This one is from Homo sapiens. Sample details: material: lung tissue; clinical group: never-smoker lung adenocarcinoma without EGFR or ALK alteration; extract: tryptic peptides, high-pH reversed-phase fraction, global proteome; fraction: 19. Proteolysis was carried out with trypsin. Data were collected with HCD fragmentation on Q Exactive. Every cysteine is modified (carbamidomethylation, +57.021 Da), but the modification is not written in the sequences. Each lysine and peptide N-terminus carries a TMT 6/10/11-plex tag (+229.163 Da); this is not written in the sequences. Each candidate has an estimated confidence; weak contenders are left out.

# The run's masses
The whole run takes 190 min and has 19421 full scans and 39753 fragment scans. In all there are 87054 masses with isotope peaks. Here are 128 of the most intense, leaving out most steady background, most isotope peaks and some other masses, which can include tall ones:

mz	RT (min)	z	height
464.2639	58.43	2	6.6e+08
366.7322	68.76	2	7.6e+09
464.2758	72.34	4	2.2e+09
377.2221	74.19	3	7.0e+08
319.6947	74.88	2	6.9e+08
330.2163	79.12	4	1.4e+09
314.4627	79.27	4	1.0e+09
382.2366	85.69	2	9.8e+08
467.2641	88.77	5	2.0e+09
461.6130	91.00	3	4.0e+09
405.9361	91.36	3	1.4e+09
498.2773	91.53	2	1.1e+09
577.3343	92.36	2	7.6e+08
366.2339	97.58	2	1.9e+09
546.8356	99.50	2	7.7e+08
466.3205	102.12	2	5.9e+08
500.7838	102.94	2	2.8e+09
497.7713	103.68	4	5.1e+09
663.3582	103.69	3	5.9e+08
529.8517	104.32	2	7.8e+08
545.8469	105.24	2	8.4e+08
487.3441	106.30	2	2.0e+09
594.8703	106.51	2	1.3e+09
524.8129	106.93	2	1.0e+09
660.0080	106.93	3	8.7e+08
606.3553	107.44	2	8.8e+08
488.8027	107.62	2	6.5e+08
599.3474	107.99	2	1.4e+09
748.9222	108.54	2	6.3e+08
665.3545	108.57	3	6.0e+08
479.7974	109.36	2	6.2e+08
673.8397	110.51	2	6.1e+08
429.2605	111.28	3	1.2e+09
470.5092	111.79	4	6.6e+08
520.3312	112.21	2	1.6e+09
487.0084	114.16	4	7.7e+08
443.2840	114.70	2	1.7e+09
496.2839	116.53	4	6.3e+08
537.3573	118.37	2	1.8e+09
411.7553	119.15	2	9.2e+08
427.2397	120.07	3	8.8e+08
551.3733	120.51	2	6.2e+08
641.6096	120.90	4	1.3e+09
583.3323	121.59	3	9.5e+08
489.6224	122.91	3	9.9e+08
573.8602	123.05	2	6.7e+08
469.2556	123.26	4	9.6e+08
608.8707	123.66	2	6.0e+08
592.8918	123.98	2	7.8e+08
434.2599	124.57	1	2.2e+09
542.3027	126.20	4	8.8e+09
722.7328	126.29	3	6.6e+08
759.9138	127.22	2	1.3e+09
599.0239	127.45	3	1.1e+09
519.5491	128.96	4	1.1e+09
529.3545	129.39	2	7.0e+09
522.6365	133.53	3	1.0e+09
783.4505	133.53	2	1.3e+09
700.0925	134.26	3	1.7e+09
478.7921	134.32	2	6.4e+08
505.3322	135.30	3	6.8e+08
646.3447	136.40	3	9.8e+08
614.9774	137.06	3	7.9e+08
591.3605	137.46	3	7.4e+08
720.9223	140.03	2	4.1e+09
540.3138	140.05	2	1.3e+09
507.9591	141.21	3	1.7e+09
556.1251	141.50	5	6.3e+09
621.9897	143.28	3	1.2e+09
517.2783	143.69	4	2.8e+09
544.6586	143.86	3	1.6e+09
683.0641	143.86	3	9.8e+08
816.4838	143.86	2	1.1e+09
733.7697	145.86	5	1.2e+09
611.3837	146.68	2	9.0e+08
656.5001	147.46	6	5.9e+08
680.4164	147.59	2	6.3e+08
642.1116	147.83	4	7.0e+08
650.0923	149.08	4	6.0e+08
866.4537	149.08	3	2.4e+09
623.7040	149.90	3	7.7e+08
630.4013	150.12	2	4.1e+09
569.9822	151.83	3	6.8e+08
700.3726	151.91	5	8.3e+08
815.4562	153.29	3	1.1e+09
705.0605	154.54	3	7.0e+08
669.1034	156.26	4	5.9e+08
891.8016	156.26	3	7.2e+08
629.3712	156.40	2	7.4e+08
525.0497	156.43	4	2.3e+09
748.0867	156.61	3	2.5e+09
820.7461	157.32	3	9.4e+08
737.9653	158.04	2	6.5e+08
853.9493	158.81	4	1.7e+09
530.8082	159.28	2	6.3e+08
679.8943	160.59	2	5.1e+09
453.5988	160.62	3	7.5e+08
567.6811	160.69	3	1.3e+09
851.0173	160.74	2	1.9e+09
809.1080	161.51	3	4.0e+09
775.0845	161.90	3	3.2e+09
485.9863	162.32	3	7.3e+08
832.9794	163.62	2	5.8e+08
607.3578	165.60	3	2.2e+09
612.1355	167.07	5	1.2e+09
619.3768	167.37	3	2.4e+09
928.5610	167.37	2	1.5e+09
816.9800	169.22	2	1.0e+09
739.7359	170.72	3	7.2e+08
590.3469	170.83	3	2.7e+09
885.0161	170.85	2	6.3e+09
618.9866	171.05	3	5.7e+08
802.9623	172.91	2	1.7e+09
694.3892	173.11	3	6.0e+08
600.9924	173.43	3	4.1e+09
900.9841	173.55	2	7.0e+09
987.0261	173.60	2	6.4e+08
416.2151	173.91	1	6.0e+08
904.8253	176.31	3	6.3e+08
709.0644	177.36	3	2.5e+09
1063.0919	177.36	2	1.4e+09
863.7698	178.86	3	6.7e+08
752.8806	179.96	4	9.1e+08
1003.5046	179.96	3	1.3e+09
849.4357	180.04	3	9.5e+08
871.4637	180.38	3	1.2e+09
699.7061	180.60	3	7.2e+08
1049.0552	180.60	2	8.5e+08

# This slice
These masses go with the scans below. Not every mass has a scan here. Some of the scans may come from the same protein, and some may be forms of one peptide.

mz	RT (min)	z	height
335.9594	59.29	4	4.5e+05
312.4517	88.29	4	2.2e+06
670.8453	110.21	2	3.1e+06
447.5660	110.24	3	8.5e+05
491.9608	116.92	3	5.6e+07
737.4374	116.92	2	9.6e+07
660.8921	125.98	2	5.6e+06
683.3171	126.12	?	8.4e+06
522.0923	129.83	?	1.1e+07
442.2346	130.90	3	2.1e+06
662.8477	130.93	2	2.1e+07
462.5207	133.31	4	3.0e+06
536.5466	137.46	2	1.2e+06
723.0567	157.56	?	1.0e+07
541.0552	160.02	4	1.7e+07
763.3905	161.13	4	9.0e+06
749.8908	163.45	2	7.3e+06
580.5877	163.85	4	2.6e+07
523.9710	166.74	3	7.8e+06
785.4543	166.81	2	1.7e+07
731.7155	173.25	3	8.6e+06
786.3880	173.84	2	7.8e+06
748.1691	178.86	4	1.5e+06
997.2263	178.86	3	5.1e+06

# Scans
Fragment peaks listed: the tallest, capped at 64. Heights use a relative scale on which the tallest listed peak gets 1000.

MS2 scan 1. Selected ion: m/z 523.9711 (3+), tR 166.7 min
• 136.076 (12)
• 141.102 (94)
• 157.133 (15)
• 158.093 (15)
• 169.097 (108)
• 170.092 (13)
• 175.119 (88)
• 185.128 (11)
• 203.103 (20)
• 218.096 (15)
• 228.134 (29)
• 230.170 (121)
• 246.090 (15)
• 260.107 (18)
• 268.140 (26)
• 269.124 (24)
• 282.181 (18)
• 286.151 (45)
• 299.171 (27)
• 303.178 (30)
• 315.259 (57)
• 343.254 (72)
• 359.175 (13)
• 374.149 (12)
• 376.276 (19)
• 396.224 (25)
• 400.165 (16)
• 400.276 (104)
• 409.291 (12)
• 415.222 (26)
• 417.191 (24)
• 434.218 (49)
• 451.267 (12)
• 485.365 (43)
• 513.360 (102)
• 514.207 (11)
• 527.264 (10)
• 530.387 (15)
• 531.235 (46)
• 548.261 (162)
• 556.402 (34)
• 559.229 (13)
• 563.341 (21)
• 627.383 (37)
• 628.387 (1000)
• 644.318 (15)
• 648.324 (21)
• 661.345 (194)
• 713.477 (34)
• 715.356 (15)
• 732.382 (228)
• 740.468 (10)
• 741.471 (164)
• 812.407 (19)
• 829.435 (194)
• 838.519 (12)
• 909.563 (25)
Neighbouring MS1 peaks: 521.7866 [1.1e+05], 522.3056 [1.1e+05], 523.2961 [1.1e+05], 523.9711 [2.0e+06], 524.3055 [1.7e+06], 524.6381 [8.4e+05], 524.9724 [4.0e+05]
Suggested sequence: IGLDLPALNMQR, high
Ions assigned: 628.387 -> b4 | 732.382 -> y6 | 661.345 -> y5 | 829.435 -> y7 | 741.471 -> b5 | 548.261 -> y4 | 230.170 -> cleaved tag | 169.097 -> internal PA | 400.276 -> b2 | 513.360 -> b3 | 141.102 -> internal PA-28 | 175.119 -> y1 | 343.254 -> b1 | 315.259 -> a1 | 434.218 -> y3 | 531.235 -> y4-17 | 286.151 -> y2-17 | 485.365 -> a3 | 713.477 -> a5 | 303.178 -> y2 | 228.134 -> internal LN | 299.171 -> internal ALN | 415.222 -> y7(2+) | 396.224 -> internal PALN | 909.563 -> b7 | 417.191 -> y3-17 | 812.407 -> y7-17 | 282.181 -> internal LPA | 260.107 -> internal MQ | 158.093 -> y1-17 | 246.090 -> internal NM | 218.096 -> internal NM-28 | 644.318 -> y5-17 | 715.356 -> y6-17 | 157.133 -> internal AL-28 | 359.175 -> internal LNM | 838.519 -> b6 | 374.149 -> internal NMQ | 185.128 -> internal AL | 527.264 -> internal PALNM

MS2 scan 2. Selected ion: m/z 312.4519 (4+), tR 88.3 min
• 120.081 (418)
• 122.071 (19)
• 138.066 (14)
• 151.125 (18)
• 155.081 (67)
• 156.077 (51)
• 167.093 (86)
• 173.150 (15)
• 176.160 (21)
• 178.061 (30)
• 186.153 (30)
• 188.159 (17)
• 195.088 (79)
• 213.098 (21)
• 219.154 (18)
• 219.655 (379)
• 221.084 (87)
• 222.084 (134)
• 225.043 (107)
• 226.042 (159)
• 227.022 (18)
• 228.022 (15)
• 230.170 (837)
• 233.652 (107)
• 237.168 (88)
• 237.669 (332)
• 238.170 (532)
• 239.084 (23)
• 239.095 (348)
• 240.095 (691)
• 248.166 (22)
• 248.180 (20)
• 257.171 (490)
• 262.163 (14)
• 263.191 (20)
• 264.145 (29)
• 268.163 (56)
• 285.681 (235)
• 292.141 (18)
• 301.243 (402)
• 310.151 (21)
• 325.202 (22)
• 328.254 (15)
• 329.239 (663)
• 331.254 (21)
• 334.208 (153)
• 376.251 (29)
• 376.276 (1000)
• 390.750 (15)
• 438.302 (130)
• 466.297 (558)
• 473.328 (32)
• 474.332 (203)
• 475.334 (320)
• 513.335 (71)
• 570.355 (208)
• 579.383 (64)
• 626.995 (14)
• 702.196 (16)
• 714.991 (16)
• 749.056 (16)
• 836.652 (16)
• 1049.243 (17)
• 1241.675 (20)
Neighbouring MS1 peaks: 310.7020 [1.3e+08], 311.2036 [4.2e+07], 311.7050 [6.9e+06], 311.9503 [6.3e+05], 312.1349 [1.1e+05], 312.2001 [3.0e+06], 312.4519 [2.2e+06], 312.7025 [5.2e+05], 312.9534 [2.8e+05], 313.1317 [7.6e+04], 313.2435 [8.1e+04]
Suggested sequence: VHLPGHK as its M+1 isotope, high
Ions assigned: 376.276 -> y1 | 230.170 -> cleaved tag | 329.239 -> b1 | 466.297 -> b2 | 257.171 -> y2(2+) | 301.243 -> a1 | 285.681 -> y3(2+) | 570.355 -> y3 | 334.208 -> y4(2+) | 438.302 -> a2 | 233.652 -> b2(2+) | 167.093 -> internal GH-28 | 195.088 -> internal GH | 513.335 -> y2 | 155.081 -> internal PG | 579.383 -> b3 | 268.163 -> internal LPG | 292.141 -> internal PGH | 390.750 -> y5(2+)

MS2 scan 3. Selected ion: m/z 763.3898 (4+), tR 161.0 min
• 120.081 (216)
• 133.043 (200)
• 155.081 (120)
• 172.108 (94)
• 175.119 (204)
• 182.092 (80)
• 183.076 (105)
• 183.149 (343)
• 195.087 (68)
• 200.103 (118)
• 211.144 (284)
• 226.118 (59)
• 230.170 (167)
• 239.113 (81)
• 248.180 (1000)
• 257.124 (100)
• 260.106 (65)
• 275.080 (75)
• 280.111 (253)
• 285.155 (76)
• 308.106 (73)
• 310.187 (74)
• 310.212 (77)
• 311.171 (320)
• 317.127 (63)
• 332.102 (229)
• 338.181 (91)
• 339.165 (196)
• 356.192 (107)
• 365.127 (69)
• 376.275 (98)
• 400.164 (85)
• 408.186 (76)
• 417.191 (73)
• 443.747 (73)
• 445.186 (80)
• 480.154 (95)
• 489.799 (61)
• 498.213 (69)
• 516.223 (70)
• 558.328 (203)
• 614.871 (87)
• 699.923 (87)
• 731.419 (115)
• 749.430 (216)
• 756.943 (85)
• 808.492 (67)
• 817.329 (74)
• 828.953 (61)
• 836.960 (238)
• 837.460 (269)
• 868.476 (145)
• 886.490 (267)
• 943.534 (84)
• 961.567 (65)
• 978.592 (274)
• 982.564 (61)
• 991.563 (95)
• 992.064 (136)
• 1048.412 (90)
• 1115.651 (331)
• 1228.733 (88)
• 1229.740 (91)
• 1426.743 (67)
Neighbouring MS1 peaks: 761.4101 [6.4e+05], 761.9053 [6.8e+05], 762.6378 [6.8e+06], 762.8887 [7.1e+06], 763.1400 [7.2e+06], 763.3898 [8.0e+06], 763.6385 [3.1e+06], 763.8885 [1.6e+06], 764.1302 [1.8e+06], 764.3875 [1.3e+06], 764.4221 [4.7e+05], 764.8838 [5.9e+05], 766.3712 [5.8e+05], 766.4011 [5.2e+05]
Suggested sequence: QAGVCFGDSGSPLVCN(+0.98)GLIHGIASFVR as its M+2 isotope, low; alternatively QAGVCFGDSGSPLVCNGLIHGIASFVR as its M+3 isotope, very low
The 1 Da shift has two readings: isotope or deamidation.
Ions assigned under the best match: 886.490 -> y8 | 749.430 -> y7 | 120.081 -> Imm-F | 175.119 -> y1 | 133.043 -> Imm-C(cam) | 230.170 -> cleaved tag | 868.476 -> y8-18 | 731.419 -> y7-18 | 443.747 -> y8(2+) | 828.953 -> y15(2+)

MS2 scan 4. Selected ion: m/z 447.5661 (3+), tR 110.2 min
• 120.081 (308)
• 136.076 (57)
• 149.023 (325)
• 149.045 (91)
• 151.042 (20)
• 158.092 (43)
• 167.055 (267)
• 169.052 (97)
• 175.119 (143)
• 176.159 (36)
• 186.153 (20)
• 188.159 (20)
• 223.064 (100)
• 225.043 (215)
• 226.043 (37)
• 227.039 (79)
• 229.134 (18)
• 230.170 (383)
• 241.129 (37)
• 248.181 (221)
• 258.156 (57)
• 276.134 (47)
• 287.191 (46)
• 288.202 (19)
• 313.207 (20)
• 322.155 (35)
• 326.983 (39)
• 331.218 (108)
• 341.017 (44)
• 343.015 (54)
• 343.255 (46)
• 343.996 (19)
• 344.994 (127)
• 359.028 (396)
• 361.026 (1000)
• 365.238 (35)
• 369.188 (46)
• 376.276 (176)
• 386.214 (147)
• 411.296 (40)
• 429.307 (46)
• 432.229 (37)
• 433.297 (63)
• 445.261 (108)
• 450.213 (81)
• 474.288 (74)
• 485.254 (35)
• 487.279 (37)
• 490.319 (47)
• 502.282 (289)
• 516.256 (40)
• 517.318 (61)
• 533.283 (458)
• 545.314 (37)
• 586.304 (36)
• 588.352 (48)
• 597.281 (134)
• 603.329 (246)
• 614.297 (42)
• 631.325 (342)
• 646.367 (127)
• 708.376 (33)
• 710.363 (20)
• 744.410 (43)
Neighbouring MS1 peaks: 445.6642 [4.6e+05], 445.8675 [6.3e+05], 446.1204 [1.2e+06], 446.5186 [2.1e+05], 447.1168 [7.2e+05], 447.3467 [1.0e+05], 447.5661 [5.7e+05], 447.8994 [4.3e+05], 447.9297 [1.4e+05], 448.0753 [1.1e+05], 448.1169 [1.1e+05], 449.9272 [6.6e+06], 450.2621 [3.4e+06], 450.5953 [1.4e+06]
Suggested sequence: TNGEIFQM(+15.99)R, high
Ions assigned: 533.283 -> y4-64 | 230.170 -> cleaved tag | 631.325 -> b4 | 120.081 -> Imm-F | 502.282 -> b3 | 603.329 -> a4 | 386.214 -> y3-64 | 175.119 -> y1 | 597.281 -> y4 | 646.367 -> y5-64 | 331.218 -> b1 | 445.261 -> b2 | 450.213 -> y3 | 474.288 -> a3 | 258.156 -> y2-64 | 744.410 -> b5 | 158.092 -> y1-17 | 614.297 -> b4-17 | 322.155 -> y2 | 485.254 -> b3-17 | 710.363 -> y5

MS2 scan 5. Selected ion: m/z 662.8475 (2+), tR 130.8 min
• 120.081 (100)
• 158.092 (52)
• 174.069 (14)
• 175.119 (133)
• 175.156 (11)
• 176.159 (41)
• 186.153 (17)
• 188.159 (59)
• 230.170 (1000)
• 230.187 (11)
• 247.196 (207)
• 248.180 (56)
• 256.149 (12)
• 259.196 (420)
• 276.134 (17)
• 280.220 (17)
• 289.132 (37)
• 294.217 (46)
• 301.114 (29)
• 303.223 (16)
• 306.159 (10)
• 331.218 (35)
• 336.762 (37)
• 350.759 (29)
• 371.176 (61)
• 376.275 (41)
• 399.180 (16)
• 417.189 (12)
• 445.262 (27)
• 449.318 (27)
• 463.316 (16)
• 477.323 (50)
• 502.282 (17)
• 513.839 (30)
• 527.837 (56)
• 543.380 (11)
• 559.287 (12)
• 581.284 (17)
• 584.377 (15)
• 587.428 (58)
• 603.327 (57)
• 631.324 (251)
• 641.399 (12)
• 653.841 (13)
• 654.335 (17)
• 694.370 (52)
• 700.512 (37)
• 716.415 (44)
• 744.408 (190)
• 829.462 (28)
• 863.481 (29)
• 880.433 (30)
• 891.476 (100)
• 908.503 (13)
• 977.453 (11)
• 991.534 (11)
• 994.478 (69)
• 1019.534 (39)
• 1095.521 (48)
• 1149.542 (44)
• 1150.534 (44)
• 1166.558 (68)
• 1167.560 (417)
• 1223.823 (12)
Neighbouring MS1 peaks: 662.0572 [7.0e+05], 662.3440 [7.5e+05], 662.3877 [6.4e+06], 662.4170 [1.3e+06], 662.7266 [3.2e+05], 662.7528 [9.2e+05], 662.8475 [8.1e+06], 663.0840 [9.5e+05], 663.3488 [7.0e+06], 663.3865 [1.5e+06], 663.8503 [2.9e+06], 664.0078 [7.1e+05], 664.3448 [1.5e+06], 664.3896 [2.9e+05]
Against scan 4, this peptide measures about 16.00 Da lighter. Recurring here: that scan's b1, b2, b3, b4, b5 and y1. Moved by the same mass: scan 4's y2 to 306.159, y4 to 581.284, y5 to 694.370.
Suggested sequence: TNGEIFQMR, high
Ions assigned: 230.170 -> cleaved tag | 631.324 -> b4 | 744.408 -> b5 | 175.119 -> y1 | 120.081 -> Imm-F | 891.476 -> b6 | 994.478 -> y8 | 603.327 -> a4 | 158.092 -> y1-17 | 694.370 -> y5 | 716.415 -> a5 | 1019.534 -> b7 | 289.132 -> y2-17 | 331.218 -> b1 | 880.433 -> y7 | 863.481 -> a6 | 301.114 -> internal NGE | 445.262 -> b2 | 581.284 -> y4 | 502.282 -> b3 | 654.335 -> precursor-17(2+) | 303.223 -> a1 | 653.841 -> precursor-18(2+) | 417.189 -> y3-17 | 991.534 -> a7 | 977.453 -> y8-17 | 306.159 -> y2

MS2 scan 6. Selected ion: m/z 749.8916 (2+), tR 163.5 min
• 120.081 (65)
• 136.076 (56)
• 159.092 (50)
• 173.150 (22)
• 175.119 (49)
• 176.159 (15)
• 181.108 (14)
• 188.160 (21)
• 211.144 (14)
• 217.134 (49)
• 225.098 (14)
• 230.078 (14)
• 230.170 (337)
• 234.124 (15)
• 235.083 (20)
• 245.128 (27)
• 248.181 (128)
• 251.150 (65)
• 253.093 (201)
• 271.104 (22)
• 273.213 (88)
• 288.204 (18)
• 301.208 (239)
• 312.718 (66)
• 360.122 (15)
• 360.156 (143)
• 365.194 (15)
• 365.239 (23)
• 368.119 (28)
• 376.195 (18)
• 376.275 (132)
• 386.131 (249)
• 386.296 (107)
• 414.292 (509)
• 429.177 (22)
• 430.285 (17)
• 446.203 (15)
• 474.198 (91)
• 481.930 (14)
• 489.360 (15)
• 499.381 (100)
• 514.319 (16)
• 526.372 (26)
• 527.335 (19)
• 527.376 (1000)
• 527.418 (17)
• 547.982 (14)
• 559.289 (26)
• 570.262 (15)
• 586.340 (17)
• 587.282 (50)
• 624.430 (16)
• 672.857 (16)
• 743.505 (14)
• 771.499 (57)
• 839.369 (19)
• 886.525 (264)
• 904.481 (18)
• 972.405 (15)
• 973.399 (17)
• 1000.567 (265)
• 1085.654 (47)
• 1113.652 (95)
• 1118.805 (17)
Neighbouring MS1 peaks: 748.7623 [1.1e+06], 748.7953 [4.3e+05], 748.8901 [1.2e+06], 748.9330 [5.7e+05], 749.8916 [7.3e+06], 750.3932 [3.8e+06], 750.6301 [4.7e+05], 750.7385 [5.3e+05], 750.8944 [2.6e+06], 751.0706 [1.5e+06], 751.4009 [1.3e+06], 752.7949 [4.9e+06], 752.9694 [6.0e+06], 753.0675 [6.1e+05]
Suggested sequence: ALLPFDNLHDD, high
Ions assigned: 527.376 -> b3 | 414.292 -> b2 | 230.170 -> cleaved tag | 1000.567 -> b7 | 886.525 -> b6 | 386.131 -> y3 | 301.208 -> b1 | 253.093 -> internal HD | 360.156 -> internal PFD | 386.296 -> a2 | 499.381 -> a3 | 1113.652 -> b8 | 474.198 -> internal PFDN | 273.213 -> a1 | 251.150 -> internal LH | 120.081 -> Imm-F | 771.499 -> b5 | 587.282 -> internal PFDNL | 217.134 -> internal PF-28 | 1085.654 -> a8 | 368.119 -> y3-18 | 245.128 -> internal PF | 429.177 -> y7-18(2+) | 624.430 -> b4 | 972.405 -> y8 | 365.194 -> internal NLH | 743.505 -> a5 | 225.098 -> internal HD-28 | 211.144 -> internal LP | 230.078 -> internal DN

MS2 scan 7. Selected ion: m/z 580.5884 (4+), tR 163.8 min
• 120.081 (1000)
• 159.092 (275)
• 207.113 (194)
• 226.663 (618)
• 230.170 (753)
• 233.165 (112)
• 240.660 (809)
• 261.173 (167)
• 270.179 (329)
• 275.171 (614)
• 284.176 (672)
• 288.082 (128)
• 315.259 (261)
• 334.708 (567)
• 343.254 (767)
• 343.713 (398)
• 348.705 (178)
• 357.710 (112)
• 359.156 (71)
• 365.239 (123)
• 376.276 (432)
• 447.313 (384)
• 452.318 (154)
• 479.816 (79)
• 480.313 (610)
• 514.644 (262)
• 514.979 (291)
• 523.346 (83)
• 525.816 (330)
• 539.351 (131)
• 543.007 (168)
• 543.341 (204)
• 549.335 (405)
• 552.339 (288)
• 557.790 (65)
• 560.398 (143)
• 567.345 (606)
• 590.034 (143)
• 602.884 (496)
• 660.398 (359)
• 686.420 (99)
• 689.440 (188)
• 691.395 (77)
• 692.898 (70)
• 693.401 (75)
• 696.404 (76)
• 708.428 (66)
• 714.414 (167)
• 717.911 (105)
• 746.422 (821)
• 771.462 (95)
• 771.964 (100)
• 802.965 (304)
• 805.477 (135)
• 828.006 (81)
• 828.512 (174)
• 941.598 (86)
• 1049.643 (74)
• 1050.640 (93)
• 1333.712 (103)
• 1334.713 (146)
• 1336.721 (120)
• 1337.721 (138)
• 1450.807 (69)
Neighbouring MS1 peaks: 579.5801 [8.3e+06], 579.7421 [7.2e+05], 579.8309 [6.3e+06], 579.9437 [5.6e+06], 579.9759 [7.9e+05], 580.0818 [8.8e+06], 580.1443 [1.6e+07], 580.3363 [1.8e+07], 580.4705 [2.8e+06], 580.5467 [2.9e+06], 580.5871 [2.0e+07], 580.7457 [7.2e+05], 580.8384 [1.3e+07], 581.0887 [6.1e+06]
Suggested sequence: LHSFLGDDVFLRELAK as its M+1 isotope, high
Ions assigned: 120.081 -> Imm-F | 746.422 -> y11(2+) | 240.660 -> b2(2+) | 343.254 -> b1 | 230.170 -> cleaved tag | 284.176 -> b3(2+) | 275.171 -> b3-18(2+) | 480.313 -> b2 | 567.345 -> b3 | 602.884 -> y8(2+) | 376.276 -> y1 | 549.335 -> b3-18 | 447.313 -> y2 | 660.398 -> y9(2+) | 802.965 -> y12(2+) | 315.259 -> a1 | 689.440 -> y4 | 348.705 -> b4-18(2+) | 828.512 -> y5-17 | 714.414 -> b4 | 452.318 -> a2 | 560.398 -> y3 | 539.351 -> a3 | 288.082 -> internal GDD | 357.710 -> b4(2+) | 717.911 -> y10(2+) | 686.420 -> a4 | 941.598 -> y6-17 | 479.816 -> y6(2+) | 696.404 -> b4-18 | 557.790 -> b8(2+)

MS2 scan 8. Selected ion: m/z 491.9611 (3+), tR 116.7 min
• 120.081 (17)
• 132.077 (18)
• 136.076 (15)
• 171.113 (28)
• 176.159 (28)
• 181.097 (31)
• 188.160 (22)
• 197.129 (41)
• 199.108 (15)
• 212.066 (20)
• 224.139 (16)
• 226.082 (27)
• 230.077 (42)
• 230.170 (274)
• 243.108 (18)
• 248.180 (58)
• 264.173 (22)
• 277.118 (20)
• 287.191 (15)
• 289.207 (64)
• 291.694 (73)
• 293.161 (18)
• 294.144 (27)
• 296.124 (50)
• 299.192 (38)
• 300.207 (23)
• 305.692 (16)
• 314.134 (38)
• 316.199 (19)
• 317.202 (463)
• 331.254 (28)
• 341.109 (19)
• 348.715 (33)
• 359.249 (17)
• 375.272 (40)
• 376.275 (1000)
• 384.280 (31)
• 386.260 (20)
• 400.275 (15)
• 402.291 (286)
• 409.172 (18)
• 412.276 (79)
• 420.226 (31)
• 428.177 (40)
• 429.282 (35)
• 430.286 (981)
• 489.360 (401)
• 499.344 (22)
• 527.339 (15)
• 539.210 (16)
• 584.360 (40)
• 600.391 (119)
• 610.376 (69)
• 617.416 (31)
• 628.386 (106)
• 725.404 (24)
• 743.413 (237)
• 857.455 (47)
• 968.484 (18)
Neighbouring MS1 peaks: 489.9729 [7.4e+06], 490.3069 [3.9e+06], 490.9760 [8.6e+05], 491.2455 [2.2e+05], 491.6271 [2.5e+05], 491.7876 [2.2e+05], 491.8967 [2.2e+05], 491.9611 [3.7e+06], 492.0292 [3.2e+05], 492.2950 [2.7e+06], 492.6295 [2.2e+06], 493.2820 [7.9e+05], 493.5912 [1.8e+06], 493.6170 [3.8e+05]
Suggested sequence: SIPTDNQIK, high
Ions assigned: 376.275 -> y1 | 430.286 -> b2 | 317.202 -> b1 | 489.360 -> y2 | 402.291 -> a2 | 230.170 -> cleaved tag | 743.413 -> b5 | 600.391 -> y3-17 | 628.386 -> b4 | 412.276 -> b2-18 | 610.376 -> b4-18 | 289.207 -> a1 | 296.124 -> internal PTD-18 | 857.455 -> b6 | 230.077 -> internal DN | 428.177 -> internal PTDN | 314.134 -> internal PTD | 617.416 -> y3 | 181.097 -> internal PT-18 | 171.113 -> internal PT-28 | 725.404 -> b5-18 | 499.344 -> a3 | 968.484 -> b7-17 | 243.108 -> internal NQ | 359.249 -> y1-17 | 199.108 -> internal PT | 527.339 -> b3

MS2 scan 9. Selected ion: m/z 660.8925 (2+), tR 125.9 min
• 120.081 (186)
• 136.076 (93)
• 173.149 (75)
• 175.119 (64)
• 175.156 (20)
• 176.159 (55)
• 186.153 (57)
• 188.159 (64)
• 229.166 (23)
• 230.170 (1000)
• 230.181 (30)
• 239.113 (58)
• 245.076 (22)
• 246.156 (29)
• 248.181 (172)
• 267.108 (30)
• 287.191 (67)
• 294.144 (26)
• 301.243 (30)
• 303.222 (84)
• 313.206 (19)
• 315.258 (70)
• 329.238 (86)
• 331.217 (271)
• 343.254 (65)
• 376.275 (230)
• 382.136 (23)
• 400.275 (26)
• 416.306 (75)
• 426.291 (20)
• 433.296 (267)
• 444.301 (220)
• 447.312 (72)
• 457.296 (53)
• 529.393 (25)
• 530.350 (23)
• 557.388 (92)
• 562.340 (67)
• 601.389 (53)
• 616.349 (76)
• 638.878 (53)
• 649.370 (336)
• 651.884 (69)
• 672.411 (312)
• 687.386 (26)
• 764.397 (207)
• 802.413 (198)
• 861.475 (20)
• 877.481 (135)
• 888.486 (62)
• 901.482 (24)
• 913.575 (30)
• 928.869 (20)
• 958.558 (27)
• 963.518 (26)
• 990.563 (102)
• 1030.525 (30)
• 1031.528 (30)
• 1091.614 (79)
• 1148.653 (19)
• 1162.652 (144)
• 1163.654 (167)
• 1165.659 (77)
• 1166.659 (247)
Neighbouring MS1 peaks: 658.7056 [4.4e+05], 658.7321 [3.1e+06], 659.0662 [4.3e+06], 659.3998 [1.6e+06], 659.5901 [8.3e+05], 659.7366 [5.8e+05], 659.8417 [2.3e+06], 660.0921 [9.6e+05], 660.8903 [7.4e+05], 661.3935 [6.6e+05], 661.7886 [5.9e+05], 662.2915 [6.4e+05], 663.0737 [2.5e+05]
Suggested sequence: TLLDSEGK, high
Ions assigned: 230.170 -> cleaved tag | 649.370 -> y4 | 672.411 -> b4 | 331.217 -> b1 | 433.296 -> y2 | 376.275 -> y1 | 444.301 -> b2 | 764.397 -> y5 | 877.481 -> y6 | 990.563 -> y7 | 557.388 -> b3 | 303.222 -> a1 | 416.306 -> a2 | 651.884 -> precursor-18(2+) | 562.340 -> y3 | 888.486 -> b6 | 529.393 -> a3 | 426.291 -> b2-18

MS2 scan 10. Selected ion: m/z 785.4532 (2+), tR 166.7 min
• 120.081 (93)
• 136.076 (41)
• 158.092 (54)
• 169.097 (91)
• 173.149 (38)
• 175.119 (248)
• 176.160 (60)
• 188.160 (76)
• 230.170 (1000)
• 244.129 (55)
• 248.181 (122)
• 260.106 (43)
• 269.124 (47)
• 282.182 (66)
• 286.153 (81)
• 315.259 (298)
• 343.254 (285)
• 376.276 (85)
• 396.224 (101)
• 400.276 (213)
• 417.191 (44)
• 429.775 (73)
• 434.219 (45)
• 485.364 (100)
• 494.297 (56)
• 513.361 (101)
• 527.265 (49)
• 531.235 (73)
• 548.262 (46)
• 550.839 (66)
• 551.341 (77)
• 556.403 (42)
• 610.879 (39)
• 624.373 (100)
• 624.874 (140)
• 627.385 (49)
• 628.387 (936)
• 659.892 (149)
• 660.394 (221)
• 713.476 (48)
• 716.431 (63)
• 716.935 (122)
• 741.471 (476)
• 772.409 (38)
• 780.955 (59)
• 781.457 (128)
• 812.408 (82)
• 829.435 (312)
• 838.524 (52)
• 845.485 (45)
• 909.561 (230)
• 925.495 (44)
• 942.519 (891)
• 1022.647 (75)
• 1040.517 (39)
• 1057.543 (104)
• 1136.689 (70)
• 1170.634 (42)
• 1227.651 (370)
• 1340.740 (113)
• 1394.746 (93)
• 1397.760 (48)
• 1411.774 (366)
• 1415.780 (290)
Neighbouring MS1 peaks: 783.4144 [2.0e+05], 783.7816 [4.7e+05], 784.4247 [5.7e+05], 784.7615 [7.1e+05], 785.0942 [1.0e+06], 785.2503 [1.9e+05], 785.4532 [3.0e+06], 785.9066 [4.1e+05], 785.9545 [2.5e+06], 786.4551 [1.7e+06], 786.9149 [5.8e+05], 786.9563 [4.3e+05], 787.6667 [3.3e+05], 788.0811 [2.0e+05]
The same neutral mass as scan 1, at another charge and at about the same time. The peaks in common include that scan's b4, b5, b6, b7, y1, y3, y4 and y7.
Suggested sequence: IGLDLPALNMQR, high
Ions assigned: 230.170 -> cleaved tag | 628.387 -> b4 | 942.519 -> y8 | 741.471 -> b5 | 1227.651 -> y11 | 829.435 -> y7 | 315.259 -> a1 | 343.254 -> b1 | 175.119 -> y1 | 909.561 -> b7 | 400.276 -> b2 | 1057.543 -> y9 | 396.224 -> internal PALN | 513.361 -> b3 | 485.364 -> a3 | 169.097 -> internal PA | 812.408 -> y7-17 | 286.153 -> y2-17 | 1022.647 -> b8 | 531.235 -> y4-17 | 1136.689 -> b9 | 282.182 -> internal LPA | 158.092 -> y1-17 | 838.524 -> b6 | 527.265 -> internal PALNM | 713.476 -> a5 | 548.262 -> y4 | 434.219 -> y3 | 925.495 -> y8-17 | 417.191 -> y3-17 | 260.106 -> internal MQ | 1170.634 -> y10 | 1040.517 -> y9-17

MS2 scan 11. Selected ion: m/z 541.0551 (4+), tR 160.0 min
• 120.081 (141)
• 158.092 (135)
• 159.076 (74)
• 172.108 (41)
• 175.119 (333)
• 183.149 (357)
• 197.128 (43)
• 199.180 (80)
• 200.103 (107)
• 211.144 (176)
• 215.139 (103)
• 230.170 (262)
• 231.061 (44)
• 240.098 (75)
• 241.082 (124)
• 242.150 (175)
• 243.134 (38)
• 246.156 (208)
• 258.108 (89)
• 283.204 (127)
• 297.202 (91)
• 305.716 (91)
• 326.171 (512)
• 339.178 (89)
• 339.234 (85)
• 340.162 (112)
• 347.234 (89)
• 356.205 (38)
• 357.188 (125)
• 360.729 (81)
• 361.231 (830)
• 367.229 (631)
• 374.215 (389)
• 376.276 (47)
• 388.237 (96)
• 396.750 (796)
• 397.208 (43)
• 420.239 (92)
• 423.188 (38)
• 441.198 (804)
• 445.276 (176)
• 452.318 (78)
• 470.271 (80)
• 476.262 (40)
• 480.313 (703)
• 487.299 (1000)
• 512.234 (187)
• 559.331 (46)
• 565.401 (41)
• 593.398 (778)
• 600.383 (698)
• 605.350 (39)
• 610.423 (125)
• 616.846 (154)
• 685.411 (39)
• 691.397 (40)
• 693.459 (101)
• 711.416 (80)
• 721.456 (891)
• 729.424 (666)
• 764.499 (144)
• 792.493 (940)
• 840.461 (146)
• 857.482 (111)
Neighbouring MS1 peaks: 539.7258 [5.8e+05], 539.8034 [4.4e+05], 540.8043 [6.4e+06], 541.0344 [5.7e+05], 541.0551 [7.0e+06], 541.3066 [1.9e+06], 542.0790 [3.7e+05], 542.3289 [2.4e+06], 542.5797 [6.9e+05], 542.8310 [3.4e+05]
Suggested sequence: HLLQAPLDDAQEILQAR as its M+1 isotope, high
Ions assigned: 487.299 -> y4 | 792.493 -> b5 | 721.456 -> b4 | 361.231 -> b4(2+) | 441.198 -> internal PLDD | 396.750 -> b5(2+) | 593.398 -> b3 | 480.313 -> b2 | 600.383 -> y5 | 729.424 -> y6 | 367.229 -> b1 | 326.171 -> internal PLD | 374.215 -> y3 | 183.149 -> internal PL-28 | 175.119 -> y1 | 230.170 -> cleaved tag | 246.156 -> y2 | 512.234 -> internal PLDDA | 445.276 -> b6(2+) | 211.144 -> internal PL | 242.150 -> internal LQ | 616.846 -> b9(2+) | 840.461 -> y7-17 | 764.499 -> a5 | 158.092 -> y1-17 | 357.188 -> y3-17 | 857.482 -> y7 | 200.103 -> internal QA | 215.139 -> internal EI-28 | 693.459 -> a4 | 388.237 -> b5-17(2+) | 420.239 -> y7-18(2+) | 297.202 -> b3(2+) | 258.108 -> internal QE | 339.234 -> a1 | 711.416 -> y6-18 | 470.271 -> y4-17 | 452.318 -> a2 | 240.098 -> internal QE-18 | 559.331 -> b8(2+) | 231.061 -> internal DD | 397.208 -> internal APLD | 565.401 -> a3 | 172.108 -> internal QA-28 | 243.134 -> internal EI | 356.205 -> y3-18

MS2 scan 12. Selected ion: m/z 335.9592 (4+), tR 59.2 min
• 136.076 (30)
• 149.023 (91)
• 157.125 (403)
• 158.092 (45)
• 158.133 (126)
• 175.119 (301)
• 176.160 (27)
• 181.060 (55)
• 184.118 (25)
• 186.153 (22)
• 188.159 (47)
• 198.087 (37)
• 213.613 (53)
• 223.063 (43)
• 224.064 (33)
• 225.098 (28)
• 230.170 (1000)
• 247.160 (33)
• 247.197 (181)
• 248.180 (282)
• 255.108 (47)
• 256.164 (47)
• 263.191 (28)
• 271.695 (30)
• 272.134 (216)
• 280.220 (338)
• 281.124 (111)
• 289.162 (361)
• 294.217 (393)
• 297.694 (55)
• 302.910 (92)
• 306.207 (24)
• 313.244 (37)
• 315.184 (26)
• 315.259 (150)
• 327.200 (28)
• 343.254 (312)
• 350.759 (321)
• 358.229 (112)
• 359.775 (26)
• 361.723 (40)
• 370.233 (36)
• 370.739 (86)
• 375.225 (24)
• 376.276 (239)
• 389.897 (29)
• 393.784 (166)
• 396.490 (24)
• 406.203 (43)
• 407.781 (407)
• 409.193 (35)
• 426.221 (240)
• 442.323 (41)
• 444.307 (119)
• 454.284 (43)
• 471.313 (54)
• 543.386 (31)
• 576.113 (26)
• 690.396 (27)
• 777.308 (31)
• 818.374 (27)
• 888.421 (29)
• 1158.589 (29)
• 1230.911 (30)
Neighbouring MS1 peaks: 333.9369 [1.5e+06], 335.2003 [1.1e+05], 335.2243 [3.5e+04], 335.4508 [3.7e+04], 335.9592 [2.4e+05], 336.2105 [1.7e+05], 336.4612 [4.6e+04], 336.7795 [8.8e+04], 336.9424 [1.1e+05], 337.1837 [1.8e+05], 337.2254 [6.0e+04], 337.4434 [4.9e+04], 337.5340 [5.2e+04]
Suggested sequence: KLNTHNR, fairly high
Ions assigned: 230.170 -> cleaved tag | 407.781 -> b3(2+) | 294.217 -> b1(2+) | 289.162 -> y2 | 350.759 -> b2(2+) | 175.119 -> y1 | 426.221 -> y3 | 272.134 -> y2-17 | 213.613 -> y3(2+) | 158.092 -> y1-17 | 409.193 -> y3-17

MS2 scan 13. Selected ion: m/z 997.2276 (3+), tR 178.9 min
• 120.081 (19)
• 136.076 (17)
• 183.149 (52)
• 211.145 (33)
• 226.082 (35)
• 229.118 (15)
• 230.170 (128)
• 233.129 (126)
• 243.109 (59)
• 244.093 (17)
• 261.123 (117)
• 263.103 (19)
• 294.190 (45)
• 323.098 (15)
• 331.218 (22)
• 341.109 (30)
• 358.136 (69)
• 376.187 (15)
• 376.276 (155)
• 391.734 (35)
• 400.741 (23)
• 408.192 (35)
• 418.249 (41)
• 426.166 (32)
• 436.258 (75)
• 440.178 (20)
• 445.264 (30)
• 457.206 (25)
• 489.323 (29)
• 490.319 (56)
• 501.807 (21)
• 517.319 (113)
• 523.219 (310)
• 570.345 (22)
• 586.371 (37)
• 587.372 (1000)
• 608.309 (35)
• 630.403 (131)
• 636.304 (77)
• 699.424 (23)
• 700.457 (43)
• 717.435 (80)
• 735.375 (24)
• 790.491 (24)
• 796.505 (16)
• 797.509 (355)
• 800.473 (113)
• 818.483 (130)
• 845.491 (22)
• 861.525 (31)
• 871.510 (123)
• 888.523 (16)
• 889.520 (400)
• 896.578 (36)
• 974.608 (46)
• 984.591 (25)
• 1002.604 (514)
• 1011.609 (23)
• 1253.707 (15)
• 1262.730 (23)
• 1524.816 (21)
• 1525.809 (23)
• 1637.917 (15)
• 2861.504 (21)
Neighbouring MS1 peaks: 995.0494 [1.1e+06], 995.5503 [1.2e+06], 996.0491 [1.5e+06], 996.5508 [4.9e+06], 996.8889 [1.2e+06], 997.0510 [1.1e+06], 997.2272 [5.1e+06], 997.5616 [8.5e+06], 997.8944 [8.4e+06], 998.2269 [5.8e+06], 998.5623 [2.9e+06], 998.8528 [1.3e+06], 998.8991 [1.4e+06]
Suggested sequence: TSVLSTALPYFDLVNQDVPIPNK, high
Ions assigned: 587.372 -> y3 | 1002.604 -> b8 | 889.520 -> b7 | 797.509 -> y5 | 523.219 -> internal PYFD | 376.276 -> y1 | 630.403 -> b4 | 818.483 -> b6 | 230.170 -> cleaved tag | 233.129 -> internal PY-28 | 871.510 -> b7-18 | 261.123 -> internal PY | 800.473 -> b6-18 | 517.319 -> b3 | 717.435 -> b5 | 636.304 -> internal PYFDL | 358.136 -> internal NQD | 243.109 -> internal NQ | 490.319 -> y2 | 183.149 -> internal LP-28 | 974.608 -> a8 | 294.190 -> y3(2+) | 700.457 -> y4 | 418.249 -> b2 | 896.578 -> y6 | 408.192 -> internal PYF | 211.145 -> internal LP | 426.166 -> internal YFD | 861.525 -> a7 | 489.323 -> a3 | 984.591 -> b8-18 | 457.206 -> internal VNQD | 790.491 -> a6 | 735.375 -> internal PYFDLV | 699.424 -> b5-18 | 1011.609 -> y7 | 1525.809 -> b12 13C | 1262.730 -> b10 | 331.218 -> b1 | 1524.816 -> b12 | 120.081 -> Imm-F | 263.103 -> internal FD | 136.076 -> Imm-Y | 244.093 -> internal QD | 229.118 -> internal DL | 1253.707 -> y9 | 376.187 -> internal FDL

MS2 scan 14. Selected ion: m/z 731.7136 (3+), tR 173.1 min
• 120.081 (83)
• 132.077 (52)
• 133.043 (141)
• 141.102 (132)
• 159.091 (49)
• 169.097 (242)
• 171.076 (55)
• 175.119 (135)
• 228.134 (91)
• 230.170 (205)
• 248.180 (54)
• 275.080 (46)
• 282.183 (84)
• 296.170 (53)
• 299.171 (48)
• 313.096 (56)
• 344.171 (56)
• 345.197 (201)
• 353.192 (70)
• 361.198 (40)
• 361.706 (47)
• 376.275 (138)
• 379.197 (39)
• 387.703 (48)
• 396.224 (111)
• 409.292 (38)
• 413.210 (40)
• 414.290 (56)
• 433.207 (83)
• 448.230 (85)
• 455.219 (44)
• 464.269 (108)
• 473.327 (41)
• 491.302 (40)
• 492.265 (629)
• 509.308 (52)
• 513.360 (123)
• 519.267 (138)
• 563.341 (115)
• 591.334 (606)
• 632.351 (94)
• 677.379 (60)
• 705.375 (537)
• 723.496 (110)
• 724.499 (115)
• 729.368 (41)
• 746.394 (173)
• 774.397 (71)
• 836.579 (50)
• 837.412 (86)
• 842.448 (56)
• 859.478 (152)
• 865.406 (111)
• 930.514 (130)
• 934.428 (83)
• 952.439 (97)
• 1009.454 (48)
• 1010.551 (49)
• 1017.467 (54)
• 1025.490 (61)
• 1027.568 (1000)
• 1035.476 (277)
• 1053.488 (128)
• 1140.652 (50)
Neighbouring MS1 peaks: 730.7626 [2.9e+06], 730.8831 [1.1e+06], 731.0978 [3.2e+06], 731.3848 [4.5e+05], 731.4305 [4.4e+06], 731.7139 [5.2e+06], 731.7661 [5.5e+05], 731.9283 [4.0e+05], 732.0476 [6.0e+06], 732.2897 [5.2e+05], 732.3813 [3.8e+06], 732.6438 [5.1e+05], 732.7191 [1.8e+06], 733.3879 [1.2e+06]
Suggested sequence: DFVNCSTLPALNLASWR, high
Ions assigned: 1027.568 -> y9 | 492.265 -> b2 | 591.334 -> b3 | 705.375 -> b4 | 1035.476 -> b7-18 | 169.097 -> internal PA | 230.170 -> cleaved tag | 345.197 -> b1 | 746.394 -> y6 | 859.478 -> y7 | 133.043 -> Imm-C(cam) | 519.267 -> y4 | 175.119 -> y1 | 141.102 -> internal PA-28 | 930.514 -> y8 | 1053.488 -> b7 | 563.341 -> a3 | 865.406 -> b5 | 396.224 -> internal PALN | 464.269 -> a2 | 952.439 -> b6 | 632.351 -> y5 | 228.134 -> internal LN | 837.412 -> a5 | 448.230 -> y3 | 282.183 -> internal LPA | 934.428 -> b6-18 | 120.081 -> Imm-F | 1025.490 -> a7 | 677.379 -> a4 | 344.171 -> y2-17 | 842.448 -> y7-17 | 509.308 -> internal PALNL | 1140.652 -> y10 | 159.091 -> Imm-W | 299.171 -> internal ALN | 275.080 -> internal NC | 729.368 -> y6-17 | 361.198 -> y2

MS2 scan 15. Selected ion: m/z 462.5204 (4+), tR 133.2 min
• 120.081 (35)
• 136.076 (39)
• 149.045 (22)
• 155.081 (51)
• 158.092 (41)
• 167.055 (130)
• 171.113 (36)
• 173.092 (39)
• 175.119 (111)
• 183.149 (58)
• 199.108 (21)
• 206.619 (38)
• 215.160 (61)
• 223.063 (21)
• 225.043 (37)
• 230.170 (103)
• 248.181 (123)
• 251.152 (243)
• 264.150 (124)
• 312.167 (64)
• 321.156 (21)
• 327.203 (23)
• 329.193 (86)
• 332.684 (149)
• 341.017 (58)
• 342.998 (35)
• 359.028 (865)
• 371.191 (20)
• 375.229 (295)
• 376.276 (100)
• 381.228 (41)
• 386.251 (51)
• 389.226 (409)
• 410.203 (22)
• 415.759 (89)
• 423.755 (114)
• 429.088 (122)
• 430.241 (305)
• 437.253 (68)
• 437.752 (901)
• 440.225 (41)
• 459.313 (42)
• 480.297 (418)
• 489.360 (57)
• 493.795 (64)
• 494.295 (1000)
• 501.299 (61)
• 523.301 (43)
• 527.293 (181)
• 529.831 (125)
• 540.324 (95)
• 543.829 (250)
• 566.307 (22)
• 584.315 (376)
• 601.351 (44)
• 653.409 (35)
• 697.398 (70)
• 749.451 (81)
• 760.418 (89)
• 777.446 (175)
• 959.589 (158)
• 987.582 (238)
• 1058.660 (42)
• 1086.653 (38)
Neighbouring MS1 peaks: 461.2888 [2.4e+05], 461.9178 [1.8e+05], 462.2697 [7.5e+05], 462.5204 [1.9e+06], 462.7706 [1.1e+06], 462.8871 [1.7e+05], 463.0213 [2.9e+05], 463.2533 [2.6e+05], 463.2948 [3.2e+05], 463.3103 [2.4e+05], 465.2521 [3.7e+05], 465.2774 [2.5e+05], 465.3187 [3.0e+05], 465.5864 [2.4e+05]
Suggested sequence: RDYLPLVLGPTAM(+15.99)R, fairly high; alternatively RDYLPLVLGP(+15.99)TAMR, very low
Localization is not certain.
Ions assigned under the best match: 494.295 -> b6(2+) | 437.752 -> b5(2+) | 389.226 -> b4(2+) | 584.315 -> y6-64 | 430.241 -> y4-64 | 543.829 -> b7(2+) | 251.152 -> b2(2+) | 987.582 -> b6 | 527.293 -> y10-17(2+) | 777.446 -> b4 | 959.589 -> a6 | 332.684 -> b3(2+) | 175.119 -> y1 | 230.170 -> cleaved tag | 760.418 -> b4-17 | 329.193 -> y3-64 | 749.451 -> a4 | 697.398 -> y7-64 | 501.299 -> b2 | 155.081 -> internal GP | 1058.660 -> a7 | 158.092 -> y1-17 | 136.076 -> Imm-Y | 173.092 -> internal TA | 1086.653 -> b7 | 171.113 -> internal LG | 199.108 -> internal PT

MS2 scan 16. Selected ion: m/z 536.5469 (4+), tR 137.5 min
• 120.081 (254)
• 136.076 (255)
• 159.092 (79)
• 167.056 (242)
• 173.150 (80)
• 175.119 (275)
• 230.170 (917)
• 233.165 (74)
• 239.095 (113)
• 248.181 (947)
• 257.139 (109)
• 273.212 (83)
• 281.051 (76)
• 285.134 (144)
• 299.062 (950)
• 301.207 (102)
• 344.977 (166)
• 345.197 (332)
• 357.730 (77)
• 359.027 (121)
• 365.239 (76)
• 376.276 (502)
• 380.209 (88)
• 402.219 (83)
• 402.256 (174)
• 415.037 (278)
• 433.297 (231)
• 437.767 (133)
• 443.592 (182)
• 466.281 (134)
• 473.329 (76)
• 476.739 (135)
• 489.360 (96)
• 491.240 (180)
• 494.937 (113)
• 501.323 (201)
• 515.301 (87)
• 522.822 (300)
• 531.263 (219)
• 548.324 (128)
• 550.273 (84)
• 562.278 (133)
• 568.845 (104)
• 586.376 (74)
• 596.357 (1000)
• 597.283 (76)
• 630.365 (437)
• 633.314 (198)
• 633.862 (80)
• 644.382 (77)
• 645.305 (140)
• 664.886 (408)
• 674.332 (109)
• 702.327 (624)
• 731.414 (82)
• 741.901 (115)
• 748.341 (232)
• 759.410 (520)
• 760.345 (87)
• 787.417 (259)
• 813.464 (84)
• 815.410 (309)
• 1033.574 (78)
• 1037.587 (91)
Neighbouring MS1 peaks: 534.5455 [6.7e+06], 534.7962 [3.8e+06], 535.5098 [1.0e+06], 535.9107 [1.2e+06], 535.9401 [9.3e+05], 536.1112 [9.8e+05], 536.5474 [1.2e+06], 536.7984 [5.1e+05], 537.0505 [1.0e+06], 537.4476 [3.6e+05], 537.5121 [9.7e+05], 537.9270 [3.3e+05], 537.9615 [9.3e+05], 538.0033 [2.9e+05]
Suggested sequence: unknown

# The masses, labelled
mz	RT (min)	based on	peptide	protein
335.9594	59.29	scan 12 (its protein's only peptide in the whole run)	KLNTHNR	NCOR2 (rests on one peptide)
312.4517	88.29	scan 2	VHLPGHK as its M+1 isotope	YLPM1
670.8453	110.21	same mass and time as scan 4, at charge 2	TNGEIFQM(+15.99)R	ANXA10
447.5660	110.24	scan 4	TNGEIFQM(+15.99)R	ANXA10
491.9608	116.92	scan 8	SIPTDNQIK	NQO1
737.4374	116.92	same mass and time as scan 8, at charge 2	SIPTDNQIK	NQO1
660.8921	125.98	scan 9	TLLDSEGK	MOXD1
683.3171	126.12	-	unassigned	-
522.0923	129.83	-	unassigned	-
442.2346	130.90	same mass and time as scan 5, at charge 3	TNGEIFQMR	ANXA10
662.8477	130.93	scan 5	TNGEIFQMR	ANXA10
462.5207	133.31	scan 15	RDYLPLVLGPTAM(+15.99)R (site uncertain)	MPO
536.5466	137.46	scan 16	unassigned	-
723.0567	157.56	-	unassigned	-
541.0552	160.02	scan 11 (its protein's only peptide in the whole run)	HLLQAPLDDAQEILQAR as its M+1 isotope	SEC23B (rests on one peptide)
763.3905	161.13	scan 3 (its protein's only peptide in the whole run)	QAGVCFGDSGSPLVCN(+0.98)GLIHGIASFVR as its M+2 isotope (only a guess)	ELANE, if the peptide is right (rests on one peptide)
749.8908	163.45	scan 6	ALLPFDNLHDD	MPO (or a close relative)
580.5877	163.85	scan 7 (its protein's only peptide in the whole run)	LHSFLGDDVFLRELAK as its M+1 isotope	PYGL (rests on one peptide)
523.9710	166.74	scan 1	IGLDLPALNMQR	MPO
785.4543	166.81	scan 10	IGLDLPALNMQR	MPO
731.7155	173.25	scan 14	DFVNCSTLPALNLASWR	MPO
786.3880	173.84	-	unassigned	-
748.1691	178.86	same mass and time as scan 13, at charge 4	TSVLSTALPYFDLVNQDVPIPNK	MOXD1
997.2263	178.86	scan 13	TSVLSTALPYFDLVNQDVPIPNK	MOXD1

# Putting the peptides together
- Scans 1, 6, 10, 14 and 15: 4 peptides of Myeloperoxidase (MPO, P05164). These scans cover residues 375-385, 460-473, 579-590 and 726-742 of its 745 residues. 1 of the peptides could also come from a close relative.
- Scans 9 and 13: 2 peptides of DBH-like monooxygenase protein 1 (MOXD1, Q6UVY6). These scans cover residues 29-36 and 177-199 of its 613 residues.